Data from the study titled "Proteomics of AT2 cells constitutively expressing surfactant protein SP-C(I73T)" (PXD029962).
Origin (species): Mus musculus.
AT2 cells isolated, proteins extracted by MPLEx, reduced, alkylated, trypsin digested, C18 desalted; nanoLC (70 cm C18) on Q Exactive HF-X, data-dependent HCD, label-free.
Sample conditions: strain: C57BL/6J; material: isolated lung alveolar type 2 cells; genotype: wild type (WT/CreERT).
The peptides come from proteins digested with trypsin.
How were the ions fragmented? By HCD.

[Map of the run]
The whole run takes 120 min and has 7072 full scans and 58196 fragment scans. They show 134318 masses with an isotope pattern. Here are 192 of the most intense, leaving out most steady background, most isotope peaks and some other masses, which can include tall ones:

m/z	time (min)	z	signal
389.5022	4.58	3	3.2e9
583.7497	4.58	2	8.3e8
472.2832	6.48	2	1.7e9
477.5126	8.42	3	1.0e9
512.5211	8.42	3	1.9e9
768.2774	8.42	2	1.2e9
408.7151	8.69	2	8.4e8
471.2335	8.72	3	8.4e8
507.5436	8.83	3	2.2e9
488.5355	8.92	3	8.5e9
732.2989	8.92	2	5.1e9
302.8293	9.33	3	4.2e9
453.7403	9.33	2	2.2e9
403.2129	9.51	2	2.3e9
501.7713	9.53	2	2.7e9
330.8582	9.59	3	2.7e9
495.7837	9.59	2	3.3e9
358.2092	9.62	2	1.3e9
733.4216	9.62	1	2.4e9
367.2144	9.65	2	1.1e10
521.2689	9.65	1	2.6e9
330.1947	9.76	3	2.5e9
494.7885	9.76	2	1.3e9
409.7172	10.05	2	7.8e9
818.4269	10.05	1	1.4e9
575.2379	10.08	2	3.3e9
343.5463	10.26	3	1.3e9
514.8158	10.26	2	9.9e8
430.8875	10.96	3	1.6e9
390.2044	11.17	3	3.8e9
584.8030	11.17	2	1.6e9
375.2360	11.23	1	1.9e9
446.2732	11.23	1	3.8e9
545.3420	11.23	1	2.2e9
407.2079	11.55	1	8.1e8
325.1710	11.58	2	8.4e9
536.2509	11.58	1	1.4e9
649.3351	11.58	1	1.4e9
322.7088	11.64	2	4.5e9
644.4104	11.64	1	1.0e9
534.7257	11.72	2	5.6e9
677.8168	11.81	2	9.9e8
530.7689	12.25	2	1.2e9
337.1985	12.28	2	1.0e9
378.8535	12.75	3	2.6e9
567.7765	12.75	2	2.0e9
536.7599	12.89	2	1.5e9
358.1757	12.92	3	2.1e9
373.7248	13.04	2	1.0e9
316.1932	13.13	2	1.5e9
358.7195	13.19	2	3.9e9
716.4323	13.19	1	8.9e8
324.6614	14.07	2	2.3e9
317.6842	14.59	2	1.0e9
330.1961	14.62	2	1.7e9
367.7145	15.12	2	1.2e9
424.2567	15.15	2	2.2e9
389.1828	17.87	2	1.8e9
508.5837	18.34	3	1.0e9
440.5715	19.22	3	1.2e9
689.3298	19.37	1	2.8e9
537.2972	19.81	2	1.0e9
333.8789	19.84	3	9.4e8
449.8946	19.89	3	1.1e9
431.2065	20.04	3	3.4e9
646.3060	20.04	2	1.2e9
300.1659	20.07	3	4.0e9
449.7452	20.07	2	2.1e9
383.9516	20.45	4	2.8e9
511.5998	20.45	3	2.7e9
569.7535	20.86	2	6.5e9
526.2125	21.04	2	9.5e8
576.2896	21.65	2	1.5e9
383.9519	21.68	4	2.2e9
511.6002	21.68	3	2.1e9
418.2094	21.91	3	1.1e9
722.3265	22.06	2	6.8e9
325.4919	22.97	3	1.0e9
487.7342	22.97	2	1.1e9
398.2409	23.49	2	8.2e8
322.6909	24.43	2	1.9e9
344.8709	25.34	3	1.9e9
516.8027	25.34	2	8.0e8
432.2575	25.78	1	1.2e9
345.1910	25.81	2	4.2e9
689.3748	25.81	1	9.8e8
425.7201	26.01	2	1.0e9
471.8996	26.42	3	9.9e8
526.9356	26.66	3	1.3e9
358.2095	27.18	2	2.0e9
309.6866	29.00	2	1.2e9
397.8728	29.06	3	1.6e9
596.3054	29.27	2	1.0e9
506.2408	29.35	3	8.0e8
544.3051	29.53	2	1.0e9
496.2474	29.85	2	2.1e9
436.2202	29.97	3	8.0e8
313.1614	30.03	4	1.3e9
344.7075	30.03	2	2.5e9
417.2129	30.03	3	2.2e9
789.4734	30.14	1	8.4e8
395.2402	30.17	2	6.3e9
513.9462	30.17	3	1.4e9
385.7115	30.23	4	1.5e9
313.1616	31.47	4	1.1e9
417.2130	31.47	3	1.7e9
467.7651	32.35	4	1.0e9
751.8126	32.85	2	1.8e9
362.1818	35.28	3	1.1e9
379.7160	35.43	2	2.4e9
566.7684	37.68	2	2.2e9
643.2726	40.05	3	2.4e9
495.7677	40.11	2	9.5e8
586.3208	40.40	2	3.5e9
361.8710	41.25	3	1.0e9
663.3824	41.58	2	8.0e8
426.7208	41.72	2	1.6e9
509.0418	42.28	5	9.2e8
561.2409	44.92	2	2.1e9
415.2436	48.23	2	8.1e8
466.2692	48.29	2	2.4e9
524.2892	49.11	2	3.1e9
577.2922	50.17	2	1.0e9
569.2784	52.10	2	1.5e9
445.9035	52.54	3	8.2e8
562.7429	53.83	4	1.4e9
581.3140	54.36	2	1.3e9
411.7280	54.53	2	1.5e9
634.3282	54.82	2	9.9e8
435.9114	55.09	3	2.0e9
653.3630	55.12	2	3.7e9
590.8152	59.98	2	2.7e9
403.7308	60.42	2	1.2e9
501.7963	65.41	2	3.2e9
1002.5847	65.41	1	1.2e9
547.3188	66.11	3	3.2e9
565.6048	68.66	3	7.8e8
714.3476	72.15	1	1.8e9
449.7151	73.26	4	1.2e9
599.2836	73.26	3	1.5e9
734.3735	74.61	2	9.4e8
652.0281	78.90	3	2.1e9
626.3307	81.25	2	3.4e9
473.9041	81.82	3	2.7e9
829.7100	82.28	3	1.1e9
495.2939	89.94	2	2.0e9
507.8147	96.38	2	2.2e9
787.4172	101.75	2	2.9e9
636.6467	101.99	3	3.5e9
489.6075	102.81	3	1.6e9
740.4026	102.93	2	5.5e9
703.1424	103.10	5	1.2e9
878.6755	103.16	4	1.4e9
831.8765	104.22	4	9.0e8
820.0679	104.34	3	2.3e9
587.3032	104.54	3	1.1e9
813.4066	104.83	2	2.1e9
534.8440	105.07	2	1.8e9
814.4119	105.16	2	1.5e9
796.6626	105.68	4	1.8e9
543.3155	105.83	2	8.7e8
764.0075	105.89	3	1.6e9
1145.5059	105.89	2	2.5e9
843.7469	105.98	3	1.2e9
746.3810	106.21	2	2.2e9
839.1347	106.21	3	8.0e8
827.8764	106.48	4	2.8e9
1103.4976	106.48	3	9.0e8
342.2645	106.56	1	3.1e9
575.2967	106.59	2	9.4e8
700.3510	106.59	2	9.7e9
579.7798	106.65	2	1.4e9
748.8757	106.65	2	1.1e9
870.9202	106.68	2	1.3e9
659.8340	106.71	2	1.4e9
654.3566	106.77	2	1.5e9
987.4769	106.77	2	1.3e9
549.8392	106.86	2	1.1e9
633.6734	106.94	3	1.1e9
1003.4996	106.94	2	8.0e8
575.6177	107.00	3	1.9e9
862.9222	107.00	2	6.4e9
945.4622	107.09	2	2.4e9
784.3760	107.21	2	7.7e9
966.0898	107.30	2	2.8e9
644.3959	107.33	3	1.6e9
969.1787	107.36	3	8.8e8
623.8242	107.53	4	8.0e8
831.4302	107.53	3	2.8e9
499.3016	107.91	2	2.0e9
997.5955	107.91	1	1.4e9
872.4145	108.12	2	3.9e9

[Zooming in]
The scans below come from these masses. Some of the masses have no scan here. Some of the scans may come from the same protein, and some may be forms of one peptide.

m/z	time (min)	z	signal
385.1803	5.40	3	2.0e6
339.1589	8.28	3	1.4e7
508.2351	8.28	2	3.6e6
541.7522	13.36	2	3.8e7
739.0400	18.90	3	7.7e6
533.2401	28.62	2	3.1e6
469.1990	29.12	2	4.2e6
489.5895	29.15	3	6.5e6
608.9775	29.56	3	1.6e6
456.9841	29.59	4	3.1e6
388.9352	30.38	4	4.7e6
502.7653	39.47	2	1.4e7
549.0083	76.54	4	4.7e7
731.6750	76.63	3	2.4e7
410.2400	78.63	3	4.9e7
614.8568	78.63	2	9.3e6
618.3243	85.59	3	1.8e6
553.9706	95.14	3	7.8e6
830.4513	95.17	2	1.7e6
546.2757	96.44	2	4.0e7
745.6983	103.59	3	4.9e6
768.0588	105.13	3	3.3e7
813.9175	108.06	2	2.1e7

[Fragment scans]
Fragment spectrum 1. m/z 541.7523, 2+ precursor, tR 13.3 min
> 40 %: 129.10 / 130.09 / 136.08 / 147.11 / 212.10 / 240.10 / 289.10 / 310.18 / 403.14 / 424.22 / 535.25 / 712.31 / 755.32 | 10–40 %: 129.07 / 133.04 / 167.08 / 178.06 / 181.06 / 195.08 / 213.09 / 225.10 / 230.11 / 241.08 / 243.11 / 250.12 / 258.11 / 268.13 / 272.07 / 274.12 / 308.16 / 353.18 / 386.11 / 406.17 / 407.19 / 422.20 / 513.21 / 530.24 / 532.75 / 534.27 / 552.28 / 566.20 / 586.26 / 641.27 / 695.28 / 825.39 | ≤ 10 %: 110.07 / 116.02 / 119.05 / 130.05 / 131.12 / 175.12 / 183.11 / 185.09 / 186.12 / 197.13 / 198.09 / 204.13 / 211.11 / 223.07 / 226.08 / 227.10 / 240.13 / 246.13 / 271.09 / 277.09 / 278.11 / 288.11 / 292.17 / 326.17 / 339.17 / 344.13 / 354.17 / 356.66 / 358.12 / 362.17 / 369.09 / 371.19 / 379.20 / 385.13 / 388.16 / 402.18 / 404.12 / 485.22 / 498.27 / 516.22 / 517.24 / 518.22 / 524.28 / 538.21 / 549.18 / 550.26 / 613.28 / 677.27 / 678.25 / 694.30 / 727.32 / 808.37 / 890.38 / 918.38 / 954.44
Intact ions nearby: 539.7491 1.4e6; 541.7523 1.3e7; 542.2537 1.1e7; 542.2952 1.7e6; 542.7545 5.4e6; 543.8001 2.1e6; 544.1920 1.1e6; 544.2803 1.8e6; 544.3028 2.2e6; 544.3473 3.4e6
Peak identities: 147.11 y1, 310.18 y2, 424.22 y3, 552.28 y4, 712.31 y5, 356.66 y5 2+, 825.39 y6, 954.44 y7, 258.11 b2, 371.19 b3, 129.10 y1-H2O, 130.09 y1-NH3, 292.17 y2-H2O, 407.19 y3-NH3, 534.27 y4-H2O, 535.25 y4-NH3, 268.13 y4-NH3 2+, 695.28 y5-NH3, 808.37 y6-NH3, 240.10 b2-H2O, 241.08 b2-NH3, 353.18 b3-H2O, 354.17 b3-NH3, 513.21 b4-H2O, 641.27 b5-H2O, 755.32 b6-H2O, 918.38 b7-H2O, 230.11 a2, 532.75 parent-H2O 2+, 243.11 int. QN, 246.13 int. IC(+57.02)-CO, 250.12 int. NY-CO, 274.12 int. IC(+57.02), 278.11 int. NY, 289.10 int. C(+57.02)Q, 402.18 int. IC(+57.02)Q, 403.14 int. C(+57.02)QN, 406.17 int. QNY, 516.22 int. IC(+57.02)QN, 566.20 int. C(+57.02)QNY, 133.04 immonium C(cam), 136.08 immonium Y
Suggested sequence: QEIC(+57.02)QNYK (firm, 99%)
Source protein: Annexin A6 (Anxa6, P14824)

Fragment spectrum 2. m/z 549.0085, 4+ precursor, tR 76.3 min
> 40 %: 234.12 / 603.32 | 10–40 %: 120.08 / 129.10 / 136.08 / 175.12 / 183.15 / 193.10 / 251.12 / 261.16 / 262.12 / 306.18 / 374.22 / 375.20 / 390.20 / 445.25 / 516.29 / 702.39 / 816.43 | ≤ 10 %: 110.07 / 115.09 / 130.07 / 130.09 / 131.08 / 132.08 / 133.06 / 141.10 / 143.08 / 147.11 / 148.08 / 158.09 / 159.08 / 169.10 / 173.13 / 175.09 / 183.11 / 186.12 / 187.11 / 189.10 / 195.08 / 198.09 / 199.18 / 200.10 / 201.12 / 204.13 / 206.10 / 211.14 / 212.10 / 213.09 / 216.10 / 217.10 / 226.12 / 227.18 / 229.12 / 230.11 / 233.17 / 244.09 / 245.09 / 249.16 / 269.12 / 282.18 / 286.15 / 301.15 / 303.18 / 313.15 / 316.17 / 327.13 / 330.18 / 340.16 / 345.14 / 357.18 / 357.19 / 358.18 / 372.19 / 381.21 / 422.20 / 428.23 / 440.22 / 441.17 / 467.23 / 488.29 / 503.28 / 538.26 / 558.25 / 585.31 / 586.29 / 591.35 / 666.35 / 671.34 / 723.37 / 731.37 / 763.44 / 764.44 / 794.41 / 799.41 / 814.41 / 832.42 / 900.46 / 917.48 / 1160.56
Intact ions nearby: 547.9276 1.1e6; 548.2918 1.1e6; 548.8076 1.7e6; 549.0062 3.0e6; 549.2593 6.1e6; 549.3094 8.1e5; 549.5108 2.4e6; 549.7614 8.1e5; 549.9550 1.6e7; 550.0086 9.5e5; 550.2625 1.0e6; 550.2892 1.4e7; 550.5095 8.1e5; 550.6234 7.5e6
Peak identities: no ion series assigned
Suggested sequence: no reliable match

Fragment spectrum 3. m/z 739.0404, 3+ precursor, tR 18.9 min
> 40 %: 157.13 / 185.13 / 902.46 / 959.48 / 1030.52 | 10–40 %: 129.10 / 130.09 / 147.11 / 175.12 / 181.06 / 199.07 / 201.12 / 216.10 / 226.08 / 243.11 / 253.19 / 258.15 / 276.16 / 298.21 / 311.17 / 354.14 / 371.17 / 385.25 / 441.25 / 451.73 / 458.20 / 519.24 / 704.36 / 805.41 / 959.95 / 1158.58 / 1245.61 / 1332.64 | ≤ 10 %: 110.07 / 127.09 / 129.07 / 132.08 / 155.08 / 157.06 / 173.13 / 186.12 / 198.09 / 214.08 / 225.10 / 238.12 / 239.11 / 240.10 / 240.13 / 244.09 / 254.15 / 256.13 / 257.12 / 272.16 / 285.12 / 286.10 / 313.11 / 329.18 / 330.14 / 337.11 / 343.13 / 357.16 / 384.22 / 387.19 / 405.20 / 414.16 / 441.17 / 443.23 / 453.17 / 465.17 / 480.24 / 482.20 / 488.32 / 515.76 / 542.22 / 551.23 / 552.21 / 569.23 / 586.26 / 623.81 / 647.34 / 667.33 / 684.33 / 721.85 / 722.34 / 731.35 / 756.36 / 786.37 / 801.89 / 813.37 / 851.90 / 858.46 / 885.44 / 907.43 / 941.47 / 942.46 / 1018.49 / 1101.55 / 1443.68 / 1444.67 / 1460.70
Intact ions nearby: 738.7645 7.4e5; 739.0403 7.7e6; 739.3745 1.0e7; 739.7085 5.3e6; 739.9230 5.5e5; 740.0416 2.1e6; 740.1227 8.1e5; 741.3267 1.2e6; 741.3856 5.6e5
Peak identities: 147.11 y1, 276.16 y2, 405.20 y3, 519.24 y4, 647.34 y5, 704.36 y6, 805.41 y7, 902.46 y8, 451.73 y8 2+, 959.48 y9, 480.24 y9 2+, 1030.52 y10, 515.76 y10 2+, 1101.55 y11, 1158.58 y12, 1245.61 y13, 1332.64 y14, 1460.70 y15, 851.90 y17 2+, 185.13 b2, 298.21 b3, 385.25 b4, 129.10 y1-H2O, 130.09 y1-NH3, 258.15 y2-H2O, 387.19 y3-H2O, 885.44 y8-NH3, 941.47 y9-H2O, 942.46 y9-NH3, 1443.68 y15-NH3, 721.85 y15-H2O 2+, 722.34 y15-NH3 2+, 786.37 y16-NH3 2+, 907.43 y18-NH3 2+, 157.13 a2, 127.09 int. GP-CO, 129.07 int. GA, 155.08 int. GP, 173.13 int. LS-CO, 186.12 int. GK, 198.09 int. SQ-H2O, 201.12 int. LS, 216.10 int. SQ, 226.08 int. NE-H2O, 238.12 int. GPT-H2O, 243.11 int. QN, 244.09 int. NE, 254.15 int. ALS-H2O, 256.13 int. GPT, 257.12 int. QQ, 272.16 int. ALS, 311.17 int. LSQ-H2O, 329.18 int. LSQ, 330.14 int. SQN, 371.17 int. QNQ, 384.22 int. PTGK, 443.23 int. LSQN, 458.20 int. SQNQ, 1444.67 y15-NH3 isotope
Suggested sequence: LALSQNQQSSGAAGPTGKNEEK (firm, 99%)
Source protein: Luc7-like protein 3 (Luc7l3, Q5SUF2)

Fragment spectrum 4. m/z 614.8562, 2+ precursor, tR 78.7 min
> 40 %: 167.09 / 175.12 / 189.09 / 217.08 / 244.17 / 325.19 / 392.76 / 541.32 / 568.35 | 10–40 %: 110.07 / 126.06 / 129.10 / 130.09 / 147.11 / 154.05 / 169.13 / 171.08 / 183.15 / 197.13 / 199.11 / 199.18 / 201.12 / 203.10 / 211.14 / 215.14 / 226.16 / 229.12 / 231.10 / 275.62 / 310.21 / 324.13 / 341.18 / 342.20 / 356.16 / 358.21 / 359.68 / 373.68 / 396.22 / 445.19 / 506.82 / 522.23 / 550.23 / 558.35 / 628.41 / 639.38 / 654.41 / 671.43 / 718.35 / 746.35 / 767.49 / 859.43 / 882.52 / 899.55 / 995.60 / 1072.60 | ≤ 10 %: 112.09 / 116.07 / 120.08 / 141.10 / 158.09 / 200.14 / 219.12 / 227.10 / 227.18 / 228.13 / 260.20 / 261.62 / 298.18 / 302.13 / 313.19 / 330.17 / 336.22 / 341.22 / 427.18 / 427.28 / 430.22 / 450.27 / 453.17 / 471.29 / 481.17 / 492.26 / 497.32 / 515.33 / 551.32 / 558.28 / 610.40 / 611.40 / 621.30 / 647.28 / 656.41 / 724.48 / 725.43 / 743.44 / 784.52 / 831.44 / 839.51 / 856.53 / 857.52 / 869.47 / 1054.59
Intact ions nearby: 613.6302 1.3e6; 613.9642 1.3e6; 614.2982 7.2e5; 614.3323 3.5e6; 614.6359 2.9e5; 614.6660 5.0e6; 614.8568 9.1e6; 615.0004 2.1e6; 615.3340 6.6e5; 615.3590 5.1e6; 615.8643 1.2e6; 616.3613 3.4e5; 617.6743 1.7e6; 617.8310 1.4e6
Peak identities: 175.12 y1, 558.35 y4, 671.43 y5, 336.22 y5 2+, 784.52 y6, 392.76 y6 2+, 899.55 y7, 450.27 y7 2+, 506.82 y8 2+, 217.08 b2, 330.17 b3, 445.19 b4, 558.28 b5, 1054.59 b9, 158.09 y1-NH3, 427.28 y3-NH3, 541.32 y4-NH3, 654.41 y5-NH3, 767.49 y6-NH3, 882.52 y7-NH3, 995.60 y8-NH3, 427.18 b4-H2O, 189.09 a2, 341.22 int. LLN, 342.20 int. IDL, 497.32 int. LNIR, 112.09 immonium R-NH3
Suggested sequence: SEIDLLNIRR (firm, 99%)
Source protein: Annexin A6 (Anxa6, P14824)

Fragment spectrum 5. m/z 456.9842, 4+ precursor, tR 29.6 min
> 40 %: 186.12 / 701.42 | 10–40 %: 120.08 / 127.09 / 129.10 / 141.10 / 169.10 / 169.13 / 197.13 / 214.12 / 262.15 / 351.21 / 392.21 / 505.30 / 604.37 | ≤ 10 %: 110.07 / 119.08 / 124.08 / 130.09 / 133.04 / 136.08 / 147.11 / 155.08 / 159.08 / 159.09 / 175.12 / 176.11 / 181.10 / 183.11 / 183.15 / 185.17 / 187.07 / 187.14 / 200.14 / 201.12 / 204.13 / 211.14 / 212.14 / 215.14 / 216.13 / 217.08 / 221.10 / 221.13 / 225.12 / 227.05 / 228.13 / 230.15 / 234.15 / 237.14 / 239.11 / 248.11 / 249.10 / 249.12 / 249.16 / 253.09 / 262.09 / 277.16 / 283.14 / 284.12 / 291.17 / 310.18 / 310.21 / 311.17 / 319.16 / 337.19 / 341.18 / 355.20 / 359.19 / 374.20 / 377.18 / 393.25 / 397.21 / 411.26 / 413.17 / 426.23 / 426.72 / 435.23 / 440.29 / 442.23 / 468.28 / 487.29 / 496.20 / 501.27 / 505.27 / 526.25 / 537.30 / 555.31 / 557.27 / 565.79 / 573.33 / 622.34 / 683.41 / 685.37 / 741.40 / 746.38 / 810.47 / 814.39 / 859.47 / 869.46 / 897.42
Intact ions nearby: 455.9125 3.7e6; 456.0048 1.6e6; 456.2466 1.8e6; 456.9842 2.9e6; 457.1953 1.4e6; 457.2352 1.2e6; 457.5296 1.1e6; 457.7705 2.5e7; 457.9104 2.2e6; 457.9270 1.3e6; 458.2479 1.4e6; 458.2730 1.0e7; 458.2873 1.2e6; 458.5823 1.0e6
Peak identities: 175.12 y1, 262.15 y2, 377.18 y3, 505.27 y4, 169.10 y4 3+, 741.40 y6, 869.46 y7, 435.23 y7 2+, 211.14 b2, 397.21 b4, 526.25 b5, 426.23 y7-H2O 2+, 426.72 y7-NH3 2+, 183.15 a2, 110.07 immonium H
Suggested sequence: IPGEETDTIQHVKDSR (good, 90%)
Source protein: Carnitine O-palmitoyltransferase 1, liver isoform (Cpt1a, P97742)
Probable co-eluting peptide: NVPVITGSK [z=2] - 147.11 y1, 214.12 b2, 234.15 y2, 291.17 y3, 311.17 b3, 392.21 y4, 505.30 y5, 604.37 y6, 701.42 y7

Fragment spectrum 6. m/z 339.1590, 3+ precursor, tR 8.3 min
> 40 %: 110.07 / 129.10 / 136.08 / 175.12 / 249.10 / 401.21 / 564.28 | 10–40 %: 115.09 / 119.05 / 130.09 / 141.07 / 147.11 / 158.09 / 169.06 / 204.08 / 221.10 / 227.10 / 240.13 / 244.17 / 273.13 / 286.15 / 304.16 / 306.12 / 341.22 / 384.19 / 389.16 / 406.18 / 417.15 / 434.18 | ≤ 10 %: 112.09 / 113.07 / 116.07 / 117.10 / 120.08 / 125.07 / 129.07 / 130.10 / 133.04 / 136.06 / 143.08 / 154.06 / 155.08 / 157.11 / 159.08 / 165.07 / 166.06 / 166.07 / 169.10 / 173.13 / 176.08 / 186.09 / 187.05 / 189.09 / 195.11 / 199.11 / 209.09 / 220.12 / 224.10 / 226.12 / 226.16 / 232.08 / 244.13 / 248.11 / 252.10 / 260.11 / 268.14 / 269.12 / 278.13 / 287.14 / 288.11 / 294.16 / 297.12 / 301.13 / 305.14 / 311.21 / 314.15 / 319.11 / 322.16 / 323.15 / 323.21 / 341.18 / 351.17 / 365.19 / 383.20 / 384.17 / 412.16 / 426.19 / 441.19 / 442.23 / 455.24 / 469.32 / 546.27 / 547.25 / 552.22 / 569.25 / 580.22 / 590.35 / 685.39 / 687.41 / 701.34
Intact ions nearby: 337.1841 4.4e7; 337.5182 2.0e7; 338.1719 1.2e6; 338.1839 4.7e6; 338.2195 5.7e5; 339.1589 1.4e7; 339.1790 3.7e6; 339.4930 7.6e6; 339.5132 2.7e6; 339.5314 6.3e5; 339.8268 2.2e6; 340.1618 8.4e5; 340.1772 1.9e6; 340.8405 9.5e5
Peak identities: 175.12 y1, 304.16 y2, 401.21 y3, 564.28 y4, 701.34 y5, 351.17 y5 2+, 157.11 y1-H2O, 158.09 y1-NH3, 286.15 y2-H2O, 383.20 y3-H2O, 384.19 y3-NH3, 546.27 y4-H2O, 547.25 y4-NH3, 169.06 b2-H2O, 297.12 b3-H2O, 434.18 b4-H2O, 159.08 a2, 287.14 a3, 186.09 int. GQ, 199.11 int. PE-CO, 209.09 int. PE-H2O, 227.10 int. PE, 273.13 int. HY-CO, 301.13 int. HY, 323.15 int. GQH, 110.07 immonium H, 112.09 immonium R-NH3, 136.08 immonium Y
Suggested sequence: EGQHYPER (firm, 99%)
Source protein: Scaffold attachment factor B1 (Safb, D3YXK2)

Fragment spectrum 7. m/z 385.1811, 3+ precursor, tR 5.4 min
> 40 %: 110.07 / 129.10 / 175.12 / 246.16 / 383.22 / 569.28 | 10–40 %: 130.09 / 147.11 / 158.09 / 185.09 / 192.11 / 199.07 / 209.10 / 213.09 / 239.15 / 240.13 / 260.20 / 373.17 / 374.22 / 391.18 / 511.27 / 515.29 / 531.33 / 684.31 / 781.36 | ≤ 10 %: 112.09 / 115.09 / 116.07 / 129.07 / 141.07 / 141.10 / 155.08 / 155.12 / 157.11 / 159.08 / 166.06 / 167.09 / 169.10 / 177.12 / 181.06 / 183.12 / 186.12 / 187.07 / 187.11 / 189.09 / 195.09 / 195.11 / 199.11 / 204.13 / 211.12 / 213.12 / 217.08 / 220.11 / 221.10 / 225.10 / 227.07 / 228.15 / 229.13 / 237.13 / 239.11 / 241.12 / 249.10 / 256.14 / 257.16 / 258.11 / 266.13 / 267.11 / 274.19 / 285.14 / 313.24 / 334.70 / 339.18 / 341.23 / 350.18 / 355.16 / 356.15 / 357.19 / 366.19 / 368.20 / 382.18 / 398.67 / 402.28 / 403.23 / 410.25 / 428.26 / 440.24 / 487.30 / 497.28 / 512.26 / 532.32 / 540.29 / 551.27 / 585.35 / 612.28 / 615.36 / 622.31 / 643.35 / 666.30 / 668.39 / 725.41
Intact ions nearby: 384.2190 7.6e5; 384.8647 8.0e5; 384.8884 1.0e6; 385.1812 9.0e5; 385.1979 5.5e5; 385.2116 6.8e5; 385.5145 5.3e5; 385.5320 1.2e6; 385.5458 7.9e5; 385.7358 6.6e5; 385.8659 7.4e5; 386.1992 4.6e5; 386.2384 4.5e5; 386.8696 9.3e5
Peak identities: 175.12 y1, 246.16 y2, 383.22 y3, 192.11 y3 2+, 512.26 y4, 569.28 y5, 285.14 y5 2+, 684.31 y6, 781.36 y7, 391.18 y7 2+, 373.17 b3, 157.11 y1-H2O, 158.09 y1-NH3, 228.15 y2-H2O, 229.13 y2-NH3, 366.19 y3-NH3, 551.27 y5-H2O, 666.30 y6-H2O, 382.18 y7-H2O 2+, 240.13 b2-H2O, 241.12 b2-NH3, 355.16 b3-H2O, 356.15 b3-NH3, 159.08 int. GE-CO, 185.09 int. DP-CO, 187.07 int. GE, 209.10 int. HA, 213.09 int. DP, 239.11 int. EH-CO, 249.10 int. EH-H2O, 267.11 int. EH, 110.07 immonium H, 112.09 immonium R-NH3
Suggested sequence: KEDPDGEHAR (firm, 99%)
Source protein: Heterogeneous nuclear ribonucleoprotein M (Hnrnpm, Q9D0E1)

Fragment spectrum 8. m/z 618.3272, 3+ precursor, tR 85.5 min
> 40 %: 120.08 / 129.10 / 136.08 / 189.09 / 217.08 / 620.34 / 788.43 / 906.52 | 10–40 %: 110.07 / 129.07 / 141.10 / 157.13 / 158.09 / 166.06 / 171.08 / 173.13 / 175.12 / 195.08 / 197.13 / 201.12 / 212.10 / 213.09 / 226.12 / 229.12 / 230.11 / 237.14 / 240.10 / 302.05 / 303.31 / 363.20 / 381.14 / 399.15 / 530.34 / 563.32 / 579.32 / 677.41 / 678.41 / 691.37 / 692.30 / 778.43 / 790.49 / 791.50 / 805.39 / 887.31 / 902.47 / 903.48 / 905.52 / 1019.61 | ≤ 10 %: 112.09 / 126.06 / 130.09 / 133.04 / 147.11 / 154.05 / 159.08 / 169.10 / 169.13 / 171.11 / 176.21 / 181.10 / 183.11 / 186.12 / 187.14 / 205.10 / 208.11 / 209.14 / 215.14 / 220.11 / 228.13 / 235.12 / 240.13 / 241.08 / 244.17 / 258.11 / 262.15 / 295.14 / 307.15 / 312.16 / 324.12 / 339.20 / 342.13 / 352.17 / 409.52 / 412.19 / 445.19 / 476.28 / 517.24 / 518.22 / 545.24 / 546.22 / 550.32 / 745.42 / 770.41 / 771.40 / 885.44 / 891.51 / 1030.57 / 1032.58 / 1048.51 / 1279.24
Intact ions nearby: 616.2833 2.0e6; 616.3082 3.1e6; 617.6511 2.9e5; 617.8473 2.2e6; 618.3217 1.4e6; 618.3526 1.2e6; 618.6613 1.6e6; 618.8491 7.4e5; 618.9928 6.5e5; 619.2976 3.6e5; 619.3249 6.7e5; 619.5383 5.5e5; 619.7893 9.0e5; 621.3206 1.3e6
Peak identities: 175.12 y1, 262.15 y2, 363.20 y3, 476.28 y4, 563.32 y5, 620.34 y6, 691.37 y7, 788.43 y8, 902.47 y9, 1030.57 y10, 258.11 b2, 158.09 y1-NH3, 770.41 y8-H2O, 771.40 y8-NH3, 885.44 y9-NH3, 240.10 b2-H2O, 241.08 b2-NH3, 342.13 b3-NH3, 399.15 b4-NH3, 545.24 b5-H2O, 546.22 b5-NH3, 692.30 b6-H2O, 805.39 b7-H2O, 1048.51 b9-NH3, 230.11 a2, 226.12 int. PAG, 352.17 int. GFF, 112.09 immonium R-NH3, 120.08 immonium F
Suggested sequence: QETGFFLKNPAGSITSR (firm, 99%)
Source protein: Antigen peptide transporter 1 (Tap1, P21958)

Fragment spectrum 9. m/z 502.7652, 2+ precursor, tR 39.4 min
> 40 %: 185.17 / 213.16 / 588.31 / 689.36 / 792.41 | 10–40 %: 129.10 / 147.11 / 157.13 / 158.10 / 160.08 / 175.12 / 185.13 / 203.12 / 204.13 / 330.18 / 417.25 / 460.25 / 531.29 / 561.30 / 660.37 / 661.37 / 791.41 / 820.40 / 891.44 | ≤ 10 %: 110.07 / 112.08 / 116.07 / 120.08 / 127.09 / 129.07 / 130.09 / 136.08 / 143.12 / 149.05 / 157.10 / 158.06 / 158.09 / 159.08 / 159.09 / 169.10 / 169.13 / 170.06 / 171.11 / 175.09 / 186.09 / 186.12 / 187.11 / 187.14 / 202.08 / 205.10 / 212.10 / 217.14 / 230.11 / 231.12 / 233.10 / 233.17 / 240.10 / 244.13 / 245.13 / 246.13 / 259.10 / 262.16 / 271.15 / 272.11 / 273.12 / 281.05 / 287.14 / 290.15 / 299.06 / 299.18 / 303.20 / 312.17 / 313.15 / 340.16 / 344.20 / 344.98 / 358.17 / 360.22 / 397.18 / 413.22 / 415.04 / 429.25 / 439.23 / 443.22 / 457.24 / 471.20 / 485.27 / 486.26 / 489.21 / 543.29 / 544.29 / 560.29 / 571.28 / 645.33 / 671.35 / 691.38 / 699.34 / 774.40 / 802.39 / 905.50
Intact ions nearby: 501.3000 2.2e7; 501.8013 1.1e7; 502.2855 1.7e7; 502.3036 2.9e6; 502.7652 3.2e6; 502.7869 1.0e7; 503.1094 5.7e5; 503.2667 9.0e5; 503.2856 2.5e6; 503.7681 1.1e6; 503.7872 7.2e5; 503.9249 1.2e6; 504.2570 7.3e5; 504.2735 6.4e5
Peak identities: 175.12 y1, 290.15 y2, 460.25 y4, 531.29 y5, 588.31 y6, 689.36 y7, 820.40 y8, 891.44 y9, 185.13 b2, 158.09 y1-NH3, 273.12 y2-NH3, 443.22 y4-NH3, 571.28 y6-NH3, 671.35 y7-H2O, 802.39 y8-H2O, 157.13 a2, 186.09 int. GAG, 212.10 int. TGA-H2O, 230.11 int. TGA, 287.14 int. TGAG
Suggested sequence: LAMTGAGIDR (firm, 99%)
Source protein: Carnitine O-palmitoyltransferase 1, liver isoform (Cpt1a, P97742) (or a close relative)
Probable co-eluting peptide: VIMVGSGGVGK [z=2] - 147.11 y1, 204.13 y2, 213.16 b2, 303.20 y3, 344.20 b3, 360.22 y4, 417.25 y5, 561.30 y7, 660.37 y8, 791.41 y9

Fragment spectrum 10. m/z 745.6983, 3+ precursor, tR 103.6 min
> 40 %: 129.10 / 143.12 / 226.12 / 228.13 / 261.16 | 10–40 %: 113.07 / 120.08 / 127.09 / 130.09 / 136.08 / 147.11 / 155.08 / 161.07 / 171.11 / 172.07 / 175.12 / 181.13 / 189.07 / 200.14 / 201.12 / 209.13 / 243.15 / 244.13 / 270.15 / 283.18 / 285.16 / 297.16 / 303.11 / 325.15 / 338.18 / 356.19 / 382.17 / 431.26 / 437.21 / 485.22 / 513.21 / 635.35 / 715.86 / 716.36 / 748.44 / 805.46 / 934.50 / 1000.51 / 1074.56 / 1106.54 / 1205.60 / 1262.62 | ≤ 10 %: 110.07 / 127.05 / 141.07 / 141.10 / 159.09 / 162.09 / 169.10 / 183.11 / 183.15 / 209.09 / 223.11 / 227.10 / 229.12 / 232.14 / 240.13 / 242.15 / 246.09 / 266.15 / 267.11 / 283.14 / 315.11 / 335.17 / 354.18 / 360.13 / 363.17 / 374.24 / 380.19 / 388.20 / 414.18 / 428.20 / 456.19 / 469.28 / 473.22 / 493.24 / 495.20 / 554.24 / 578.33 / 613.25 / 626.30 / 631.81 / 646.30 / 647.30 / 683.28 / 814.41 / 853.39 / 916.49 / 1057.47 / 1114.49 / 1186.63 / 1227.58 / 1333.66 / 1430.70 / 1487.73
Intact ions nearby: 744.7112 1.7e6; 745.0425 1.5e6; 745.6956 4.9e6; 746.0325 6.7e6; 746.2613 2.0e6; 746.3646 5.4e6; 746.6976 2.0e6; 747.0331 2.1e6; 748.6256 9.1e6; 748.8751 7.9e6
Peak identities: 147.11 y1, 261.16 y2, 374.24 y3, 431.26 y4, 578.33 y5, 635.35 y6, 748.44 y7, 805.46 y8, 934.50 y9, 228.13 b2, 285.16 b3, 473.22 b5, 129.10 y1-H2O, 130.09 y1-NH3, 243.15 y2-H2O, 244.13 y2-NH3, 916.49 y9-H2O, 647.30 y13-NH3 2+, 200.14 a2, 226.12 int. GPA, 246.09 int. GMG, 283.14 int. GPAG, 303.11 int. MGN, 360.13 int. GMGN, 414.18 int. PAGMG, 120.08 immonium F
Suggested sequence: (+57.02)-GIGMGNLGPAGMGMEGIGFGINK (tentative, 50%) / GIGMGNLGPAGMGM(+57.02)EGIGFGINK (speculative, 10%) / GIGMGNLGPAGM(+57.02)GMEGIGFGINK (speculative, 10%)
Too few site-determining ions to place the modification firmly.
Source protein: Heterogeneous nuclear ribonucleoprotein M (Hnrnpm, Q9D0E1), if the peptide is right

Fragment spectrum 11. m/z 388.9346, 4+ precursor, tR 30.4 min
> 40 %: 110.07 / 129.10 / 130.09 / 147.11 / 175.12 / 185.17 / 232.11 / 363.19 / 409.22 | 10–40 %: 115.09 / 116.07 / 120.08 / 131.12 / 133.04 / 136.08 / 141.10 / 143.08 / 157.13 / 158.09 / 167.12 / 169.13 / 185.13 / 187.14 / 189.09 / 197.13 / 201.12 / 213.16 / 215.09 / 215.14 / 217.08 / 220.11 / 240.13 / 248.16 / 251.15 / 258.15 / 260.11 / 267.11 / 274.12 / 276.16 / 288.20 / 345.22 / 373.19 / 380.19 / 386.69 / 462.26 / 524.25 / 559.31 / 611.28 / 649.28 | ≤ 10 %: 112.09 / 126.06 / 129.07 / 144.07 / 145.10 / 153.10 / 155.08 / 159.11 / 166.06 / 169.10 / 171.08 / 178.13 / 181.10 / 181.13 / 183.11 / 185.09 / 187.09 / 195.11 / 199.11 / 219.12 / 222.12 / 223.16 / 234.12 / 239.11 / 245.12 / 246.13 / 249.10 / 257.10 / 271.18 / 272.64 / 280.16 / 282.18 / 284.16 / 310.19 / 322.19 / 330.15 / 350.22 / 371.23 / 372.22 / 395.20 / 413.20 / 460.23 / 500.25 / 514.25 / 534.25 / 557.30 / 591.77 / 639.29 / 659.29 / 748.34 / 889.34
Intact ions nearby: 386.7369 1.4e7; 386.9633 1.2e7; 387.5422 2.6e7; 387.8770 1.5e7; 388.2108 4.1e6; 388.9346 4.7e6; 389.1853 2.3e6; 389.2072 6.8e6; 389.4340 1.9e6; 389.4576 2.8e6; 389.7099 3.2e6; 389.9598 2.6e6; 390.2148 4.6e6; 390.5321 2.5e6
Peak identities: 175.12 y1, 409.22 y3, 524.25 y4, 611.28 y5, 748.34 y6, 534.25 y8 2+, 591.77 y9 2+, 649.28 y10 2+, 143.08 b2, 158.09 y1-NH3, 245.12 y2-NH3, 115.09 a2, 500.25 int. LDDR, 110.07 immonium H, 112.09 immonium R-NH3, 120.08 immonium F, 136.08 immonium Y
Suggested sequence: AALDDRYHSDFSR (firm, 99%)
Source protein: Scaffold attachment factor B1 (Safb, D3YXK2)

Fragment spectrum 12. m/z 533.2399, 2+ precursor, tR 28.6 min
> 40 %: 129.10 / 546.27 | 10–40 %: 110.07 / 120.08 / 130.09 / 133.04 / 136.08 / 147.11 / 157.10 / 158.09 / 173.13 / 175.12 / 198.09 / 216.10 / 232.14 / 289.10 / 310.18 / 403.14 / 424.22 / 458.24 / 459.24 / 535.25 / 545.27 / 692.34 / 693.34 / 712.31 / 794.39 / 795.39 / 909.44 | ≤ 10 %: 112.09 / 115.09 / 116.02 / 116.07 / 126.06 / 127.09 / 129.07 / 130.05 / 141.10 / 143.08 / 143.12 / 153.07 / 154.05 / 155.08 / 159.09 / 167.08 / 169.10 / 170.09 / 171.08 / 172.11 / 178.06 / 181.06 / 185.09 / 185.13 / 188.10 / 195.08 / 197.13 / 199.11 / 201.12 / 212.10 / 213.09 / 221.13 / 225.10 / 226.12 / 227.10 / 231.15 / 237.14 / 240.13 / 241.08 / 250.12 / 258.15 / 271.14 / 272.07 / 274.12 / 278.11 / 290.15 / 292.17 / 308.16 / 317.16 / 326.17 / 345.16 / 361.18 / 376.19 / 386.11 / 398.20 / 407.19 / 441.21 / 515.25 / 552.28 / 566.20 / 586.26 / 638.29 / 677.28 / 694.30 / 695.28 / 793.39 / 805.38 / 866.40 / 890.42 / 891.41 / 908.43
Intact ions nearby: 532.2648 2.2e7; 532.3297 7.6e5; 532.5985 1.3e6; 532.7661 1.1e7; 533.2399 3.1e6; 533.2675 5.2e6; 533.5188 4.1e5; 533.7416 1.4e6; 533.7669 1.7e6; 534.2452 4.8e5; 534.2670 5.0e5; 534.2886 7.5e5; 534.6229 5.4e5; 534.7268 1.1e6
Compared with scan 1, the neutral mass is about 17.02 Da lighter. Shared peaks include that scan's y1, y2, y3, y4 and y5. Moved by the same mass: scan 1's b2 to 241.08.
Peak identities: 147.11 y1, 310.18 y2, 424.22 y3, 552.28 y4, 712.31 y5, 241.08 b2, 129.10 y1-H2O, 130.09 y1-NH3, 292.17 y2-H2O, 407.19 y3-NH3, 535.25 y4-NH3, 695.28 y5-NH3, 213.09 a2, 326.17 a3, 133.04 immonium C(cam), 136.08 immonium Y
Suggested sequence: (-17.03)-QEIC(+57.02)QNYK (firm, 99%)
Source protein: Annexin A6 (Anxa6, P14824)
Probable co-eluting peptide: GVNTFSPEGR [z=2] - 157.10 b2, 175.12 y1, 232.14 y2, 271.14 b3, 361.18 y3, 458.24 y4, 545.27 y5, 692.34 y6, 793.39 y7

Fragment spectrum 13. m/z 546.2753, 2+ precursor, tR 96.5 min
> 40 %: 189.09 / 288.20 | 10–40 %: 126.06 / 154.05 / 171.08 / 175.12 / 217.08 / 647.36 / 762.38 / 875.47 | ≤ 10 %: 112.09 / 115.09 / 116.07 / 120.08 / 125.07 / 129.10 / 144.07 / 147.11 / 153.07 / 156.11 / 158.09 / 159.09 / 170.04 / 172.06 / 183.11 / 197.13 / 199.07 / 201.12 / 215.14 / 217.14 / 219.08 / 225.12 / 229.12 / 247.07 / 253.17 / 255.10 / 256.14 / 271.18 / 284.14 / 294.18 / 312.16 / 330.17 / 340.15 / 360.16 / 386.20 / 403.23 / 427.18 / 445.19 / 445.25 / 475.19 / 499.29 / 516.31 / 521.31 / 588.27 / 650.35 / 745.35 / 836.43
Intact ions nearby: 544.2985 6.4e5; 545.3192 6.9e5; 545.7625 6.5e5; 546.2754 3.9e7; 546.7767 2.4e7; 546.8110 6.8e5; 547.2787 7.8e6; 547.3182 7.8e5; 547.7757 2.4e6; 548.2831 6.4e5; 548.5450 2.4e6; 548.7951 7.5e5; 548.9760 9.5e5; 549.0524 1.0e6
Peak identities: 175.12 y1, 288.20 y2, 403.23 y3, 516.31 y4, 647.36 y5, 762.38 y6, 875.47 y7, 217.08 b2, 330.17 b3, 445.19 b4, 158.09 y1-NH3, 271.18 y2-NH3, 386.20 y3-NH3, 499.29 y4-NH3, 745.35 y6-NH3, 199.07 b2-H2O, 312.16 b3-H2O, 427.18 b4-H2O, 189.09 a2, 201.12 int. LD-CO, 219.08 int. DM-CO, 229.12 int. LD, 247.07 int. DM, 360.16 int. LDM, 475.19 int. DMLD, 112.09 immonium R-NH3
Suggested sequence: SELDMLDIR (firm, 99%)
Source protein: Annexin A6 (Anxa6, P14824)

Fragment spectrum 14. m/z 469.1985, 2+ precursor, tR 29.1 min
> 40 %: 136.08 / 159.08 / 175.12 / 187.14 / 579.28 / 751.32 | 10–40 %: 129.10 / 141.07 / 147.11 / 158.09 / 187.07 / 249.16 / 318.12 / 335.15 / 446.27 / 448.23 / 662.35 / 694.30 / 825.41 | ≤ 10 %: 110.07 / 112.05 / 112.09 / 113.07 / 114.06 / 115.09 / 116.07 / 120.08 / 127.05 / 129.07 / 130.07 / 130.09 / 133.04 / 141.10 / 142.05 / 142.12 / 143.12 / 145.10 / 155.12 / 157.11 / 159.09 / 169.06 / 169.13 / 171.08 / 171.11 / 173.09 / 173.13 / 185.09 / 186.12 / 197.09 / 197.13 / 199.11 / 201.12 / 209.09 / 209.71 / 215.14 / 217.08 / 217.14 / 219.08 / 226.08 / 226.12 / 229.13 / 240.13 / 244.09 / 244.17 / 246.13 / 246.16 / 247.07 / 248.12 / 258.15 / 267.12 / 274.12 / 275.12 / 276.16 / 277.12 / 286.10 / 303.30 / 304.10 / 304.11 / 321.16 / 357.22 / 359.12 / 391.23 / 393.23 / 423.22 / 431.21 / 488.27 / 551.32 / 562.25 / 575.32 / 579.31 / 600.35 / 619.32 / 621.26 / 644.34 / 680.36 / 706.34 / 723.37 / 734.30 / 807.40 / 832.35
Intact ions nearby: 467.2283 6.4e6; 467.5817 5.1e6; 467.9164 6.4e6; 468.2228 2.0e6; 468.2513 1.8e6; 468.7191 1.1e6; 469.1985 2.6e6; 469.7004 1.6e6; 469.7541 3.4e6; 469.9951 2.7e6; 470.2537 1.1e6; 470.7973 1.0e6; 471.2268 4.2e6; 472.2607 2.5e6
Peak identities: 175.12 y1, 335.15 y2, 448.23 y3, 579.28 y4, 694.30 y5, 751.32 y6, 187.07 b2, 244.09 b3, 359.12 b4, 157.11 y1-H2O, 158.09 y1-NH3, 318.12 y2-NH3, 431.21 y3-NH3, 562.25 y4-NH3, 734.30 y6-NH3, 169.06 b2-H2O, 226.08 b3-H2O, 159.08 a2, 129.07 int. AG, 219.08 int. DM-CO, 246.13 int. LC(+57.02)-CO, 247.07 int. DM, 274.12 int. LC(+57.02), 304.10 int. GDM, 112.09 immonium R-NH3, 133.04 immonium C(cam)
Suggested sequence: DAGDMLC(+57.02)R (firm, 99%)
Source protein: Antigen peptide transporter 1 (Tap1, P21958)
Probable co-eluting peptide: LYSESLAR [z=2] - 246.16 y2, 446.27 y4, 575.32 y5, 662.35 y6, 825.41 y7

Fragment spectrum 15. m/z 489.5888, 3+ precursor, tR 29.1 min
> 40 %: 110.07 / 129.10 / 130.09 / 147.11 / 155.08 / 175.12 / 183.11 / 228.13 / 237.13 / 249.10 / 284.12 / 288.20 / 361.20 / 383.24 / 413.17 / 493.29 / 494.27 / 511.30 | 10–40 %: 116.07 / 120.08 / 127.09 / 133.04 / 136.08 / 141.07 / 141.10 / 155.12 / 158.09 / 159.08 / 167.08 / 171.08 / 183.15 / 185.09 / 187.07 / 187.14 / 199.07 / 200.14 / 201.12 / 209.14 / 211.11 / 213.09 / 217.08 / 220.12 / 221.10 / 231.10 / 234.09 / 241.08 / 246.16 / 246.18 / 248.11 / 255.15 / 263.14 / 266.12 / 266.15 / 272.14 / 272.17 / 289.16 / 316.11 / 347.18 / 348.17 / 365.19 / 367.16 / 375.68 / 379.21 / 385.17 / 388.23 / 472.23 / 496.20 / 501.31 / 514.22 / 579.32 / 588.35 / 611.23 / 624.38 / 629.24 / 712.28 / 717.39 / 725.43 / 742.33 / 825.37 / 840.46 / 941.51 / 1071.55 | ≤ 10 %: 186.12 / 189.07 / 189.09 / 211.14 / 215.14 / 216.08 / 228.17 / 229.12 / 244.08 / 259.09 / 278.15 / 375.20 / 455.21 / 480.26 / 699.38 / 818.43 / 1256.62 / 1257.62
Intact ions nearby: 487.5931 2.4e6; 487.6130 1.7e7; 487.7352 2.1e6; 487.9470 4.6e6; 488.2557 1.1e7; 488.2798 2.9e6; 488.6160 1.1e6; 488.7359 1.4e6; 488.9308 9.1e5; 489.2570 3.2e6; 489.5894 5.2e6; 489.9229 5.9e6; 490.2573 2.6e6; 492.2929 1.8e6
Compared with scan 5, this peptide measures about 358.16 Da lighter. The peaks in common include that scan's b2. Moved by the same mass: scan 5's y4 to 147.11 (y1 here), y6 to 383.24 (y3 here), y7 to 511.30 (y4 here).
Peak identities: 147.11 y1, 246.18 y2, 383.24 y3, 511.30 y4, 624.38 y5, 725.43 y6, 840.46 y7, 941.51 y8, 1256.62 y11, 211.14 b2, 742.33 b7, 129.10 y1-H2O, 130.09 y1-NH3, 228.17 y2-H2O, 493.29 y4-H2O, 494.27 y4-NH3, 825.37 b8-H2O, 183.15 a2, 284.12 int. PGE, 316.11 int. GEE, 365.19 int. QHV, 379.21 int. IQH, 413.17 int. PGEE, 480.26 int. TIQH, 514.22 int. PGEET, 629.24 int. PGEETD, 110.07 immonium H, 1257.62 y11 isotope
Suggested sequence: IPGEETDTIQHVK (firm, 99%)
Source protein: Carnitine O-palmitoyltransferase 1, liver isoform (Cpt1a, P97742)

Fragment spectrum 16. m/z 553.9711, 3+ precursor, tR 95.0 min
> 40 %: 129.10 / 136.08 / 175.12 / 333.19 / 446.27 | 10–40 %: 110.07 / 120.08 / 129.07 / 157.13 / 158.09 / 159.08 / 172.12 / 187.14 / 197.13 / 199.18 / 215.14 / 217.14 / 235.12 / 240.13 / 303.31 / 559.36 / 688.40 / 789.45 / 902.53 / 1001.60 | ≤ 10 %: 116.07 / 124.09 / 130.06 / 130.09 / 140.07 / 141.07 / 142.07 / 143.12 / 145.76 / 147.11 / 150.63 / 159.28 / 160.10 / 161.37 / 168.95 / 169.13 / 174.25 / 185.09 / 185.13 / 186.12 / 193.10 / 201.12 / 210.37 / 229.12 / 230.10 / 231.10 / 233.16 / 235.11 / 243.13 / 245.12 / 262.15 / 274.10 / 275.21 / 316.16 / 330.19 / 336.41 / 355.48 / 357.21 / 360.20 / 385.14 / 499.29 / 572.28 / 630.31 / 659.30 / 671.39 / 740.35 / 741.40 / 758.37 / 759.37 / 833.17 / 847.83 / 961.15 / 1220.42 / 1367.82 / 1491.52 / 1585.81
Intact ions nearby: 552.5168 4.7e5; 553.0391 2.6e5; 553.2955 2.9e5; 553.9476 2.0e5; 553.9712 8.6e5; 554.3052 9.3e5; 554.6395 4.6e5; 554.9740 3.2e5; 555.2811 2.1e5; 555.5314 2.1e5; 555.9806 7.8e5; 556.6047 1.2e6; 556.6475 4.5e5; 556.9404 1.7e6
Peak identities: 175.12 y1, 262.15 y2, 333.19 y3, 446.27 y4, 559.36 y5, 688.40 y6, 789.45 y7, 902.53 y8, 1001.60 y9, 129.07 b2, 659.30 b7, 758.37 b8, 245.12 y2-NH3, 316.16 y3-NH3, 740.35 b8-H2O, 158.09 a3, 274.10 int. GTD, 357.21 int. EKV
Suggested sequence: GAGTDEKVLTEIIASR (firm, 99%)
Source protein: Annexin A5 (Anxa5, P48036)

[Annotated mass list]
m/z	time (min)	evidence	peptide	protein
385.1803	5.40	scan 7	KEDPDGEHAR	Hnrnpm
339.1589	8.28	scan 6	EGQHYPER	Safb
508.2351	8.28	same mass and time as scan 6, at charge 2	EGQHYPER	Safb
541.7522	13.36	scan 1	QEIC(+57.02)QNYK	Anxa6
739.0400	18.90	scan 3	LALSQNQQSSGAAGPTGKNEEK	Luc7l3
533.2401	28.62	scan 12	(-17.03)-QEIC(+57.02)QNYK	Anxa6
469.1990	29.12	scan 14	DAGDMLC(+57.02)R	Tap1
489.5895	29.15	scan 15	IPGEETDTIQHVK	Cpt1a
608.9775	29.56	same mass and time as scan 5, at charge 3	IPGEETDTIQHVKDSR	Cpt1a
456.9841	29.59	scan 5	IPGEETDTIQHVKDSR	Cpt1a
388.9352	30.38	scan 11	AALDDRYHSDFSR	Safb
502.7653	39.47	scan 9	LAMTGAGIDR	Cpt1a (or a close relative)
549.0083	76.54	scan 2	unknown	-
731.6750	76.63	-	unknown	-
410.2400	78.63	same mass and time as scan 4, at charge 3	SEIDLLNIRR	Anxa6
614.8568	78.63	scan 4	SEIDLLNIRR	Anxa6
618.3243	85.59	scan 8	QETGFFLKNPAGSITSR	Tap1
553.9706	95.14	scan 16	GAGTDEKVLTEIIASR	Anxa5
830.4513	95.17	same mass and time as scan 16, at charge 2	GAGTDEKVLTEIIASR	Anxa5
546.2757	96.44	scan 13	SELDMLDIR	Anxa6
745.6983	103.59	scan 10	(+57.02)-GIGMGNLGPAGMGMEGIGFGINK (only a guess)	Hnrnpm, if the peptide is right
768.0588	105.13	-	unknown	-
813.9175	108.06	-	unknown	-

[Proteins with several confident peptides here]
- Scans 1, 4, 12 and 13: 3 peptides of Annexin A6 (Anxa6, P14824). These scans cover residues 56-63, 282-290 and 630-639 of its 673 residues.
- Scans 5, 9 and 15: 3 peptides of Carnitine O-palmitoyltransferase 1, liver isoform (Cpt1a, P97742). These scans cover residues 317-332 and 646-655 of its 773 residues. 1 of the peptides could also come from a close relative.
- Scans 6 and 11: 2 peptides of Scaffold attachment factor B1 (Safb, D3YXK2). These scans cover residues 752-764 and 798-805 of its 937 residues.
- Scans 8 and 14: 2 peptides of Antigen peptide transporter 1 (Tap1, P21958). These scans cover residues 144-151 and 247-263 of its 724 residues.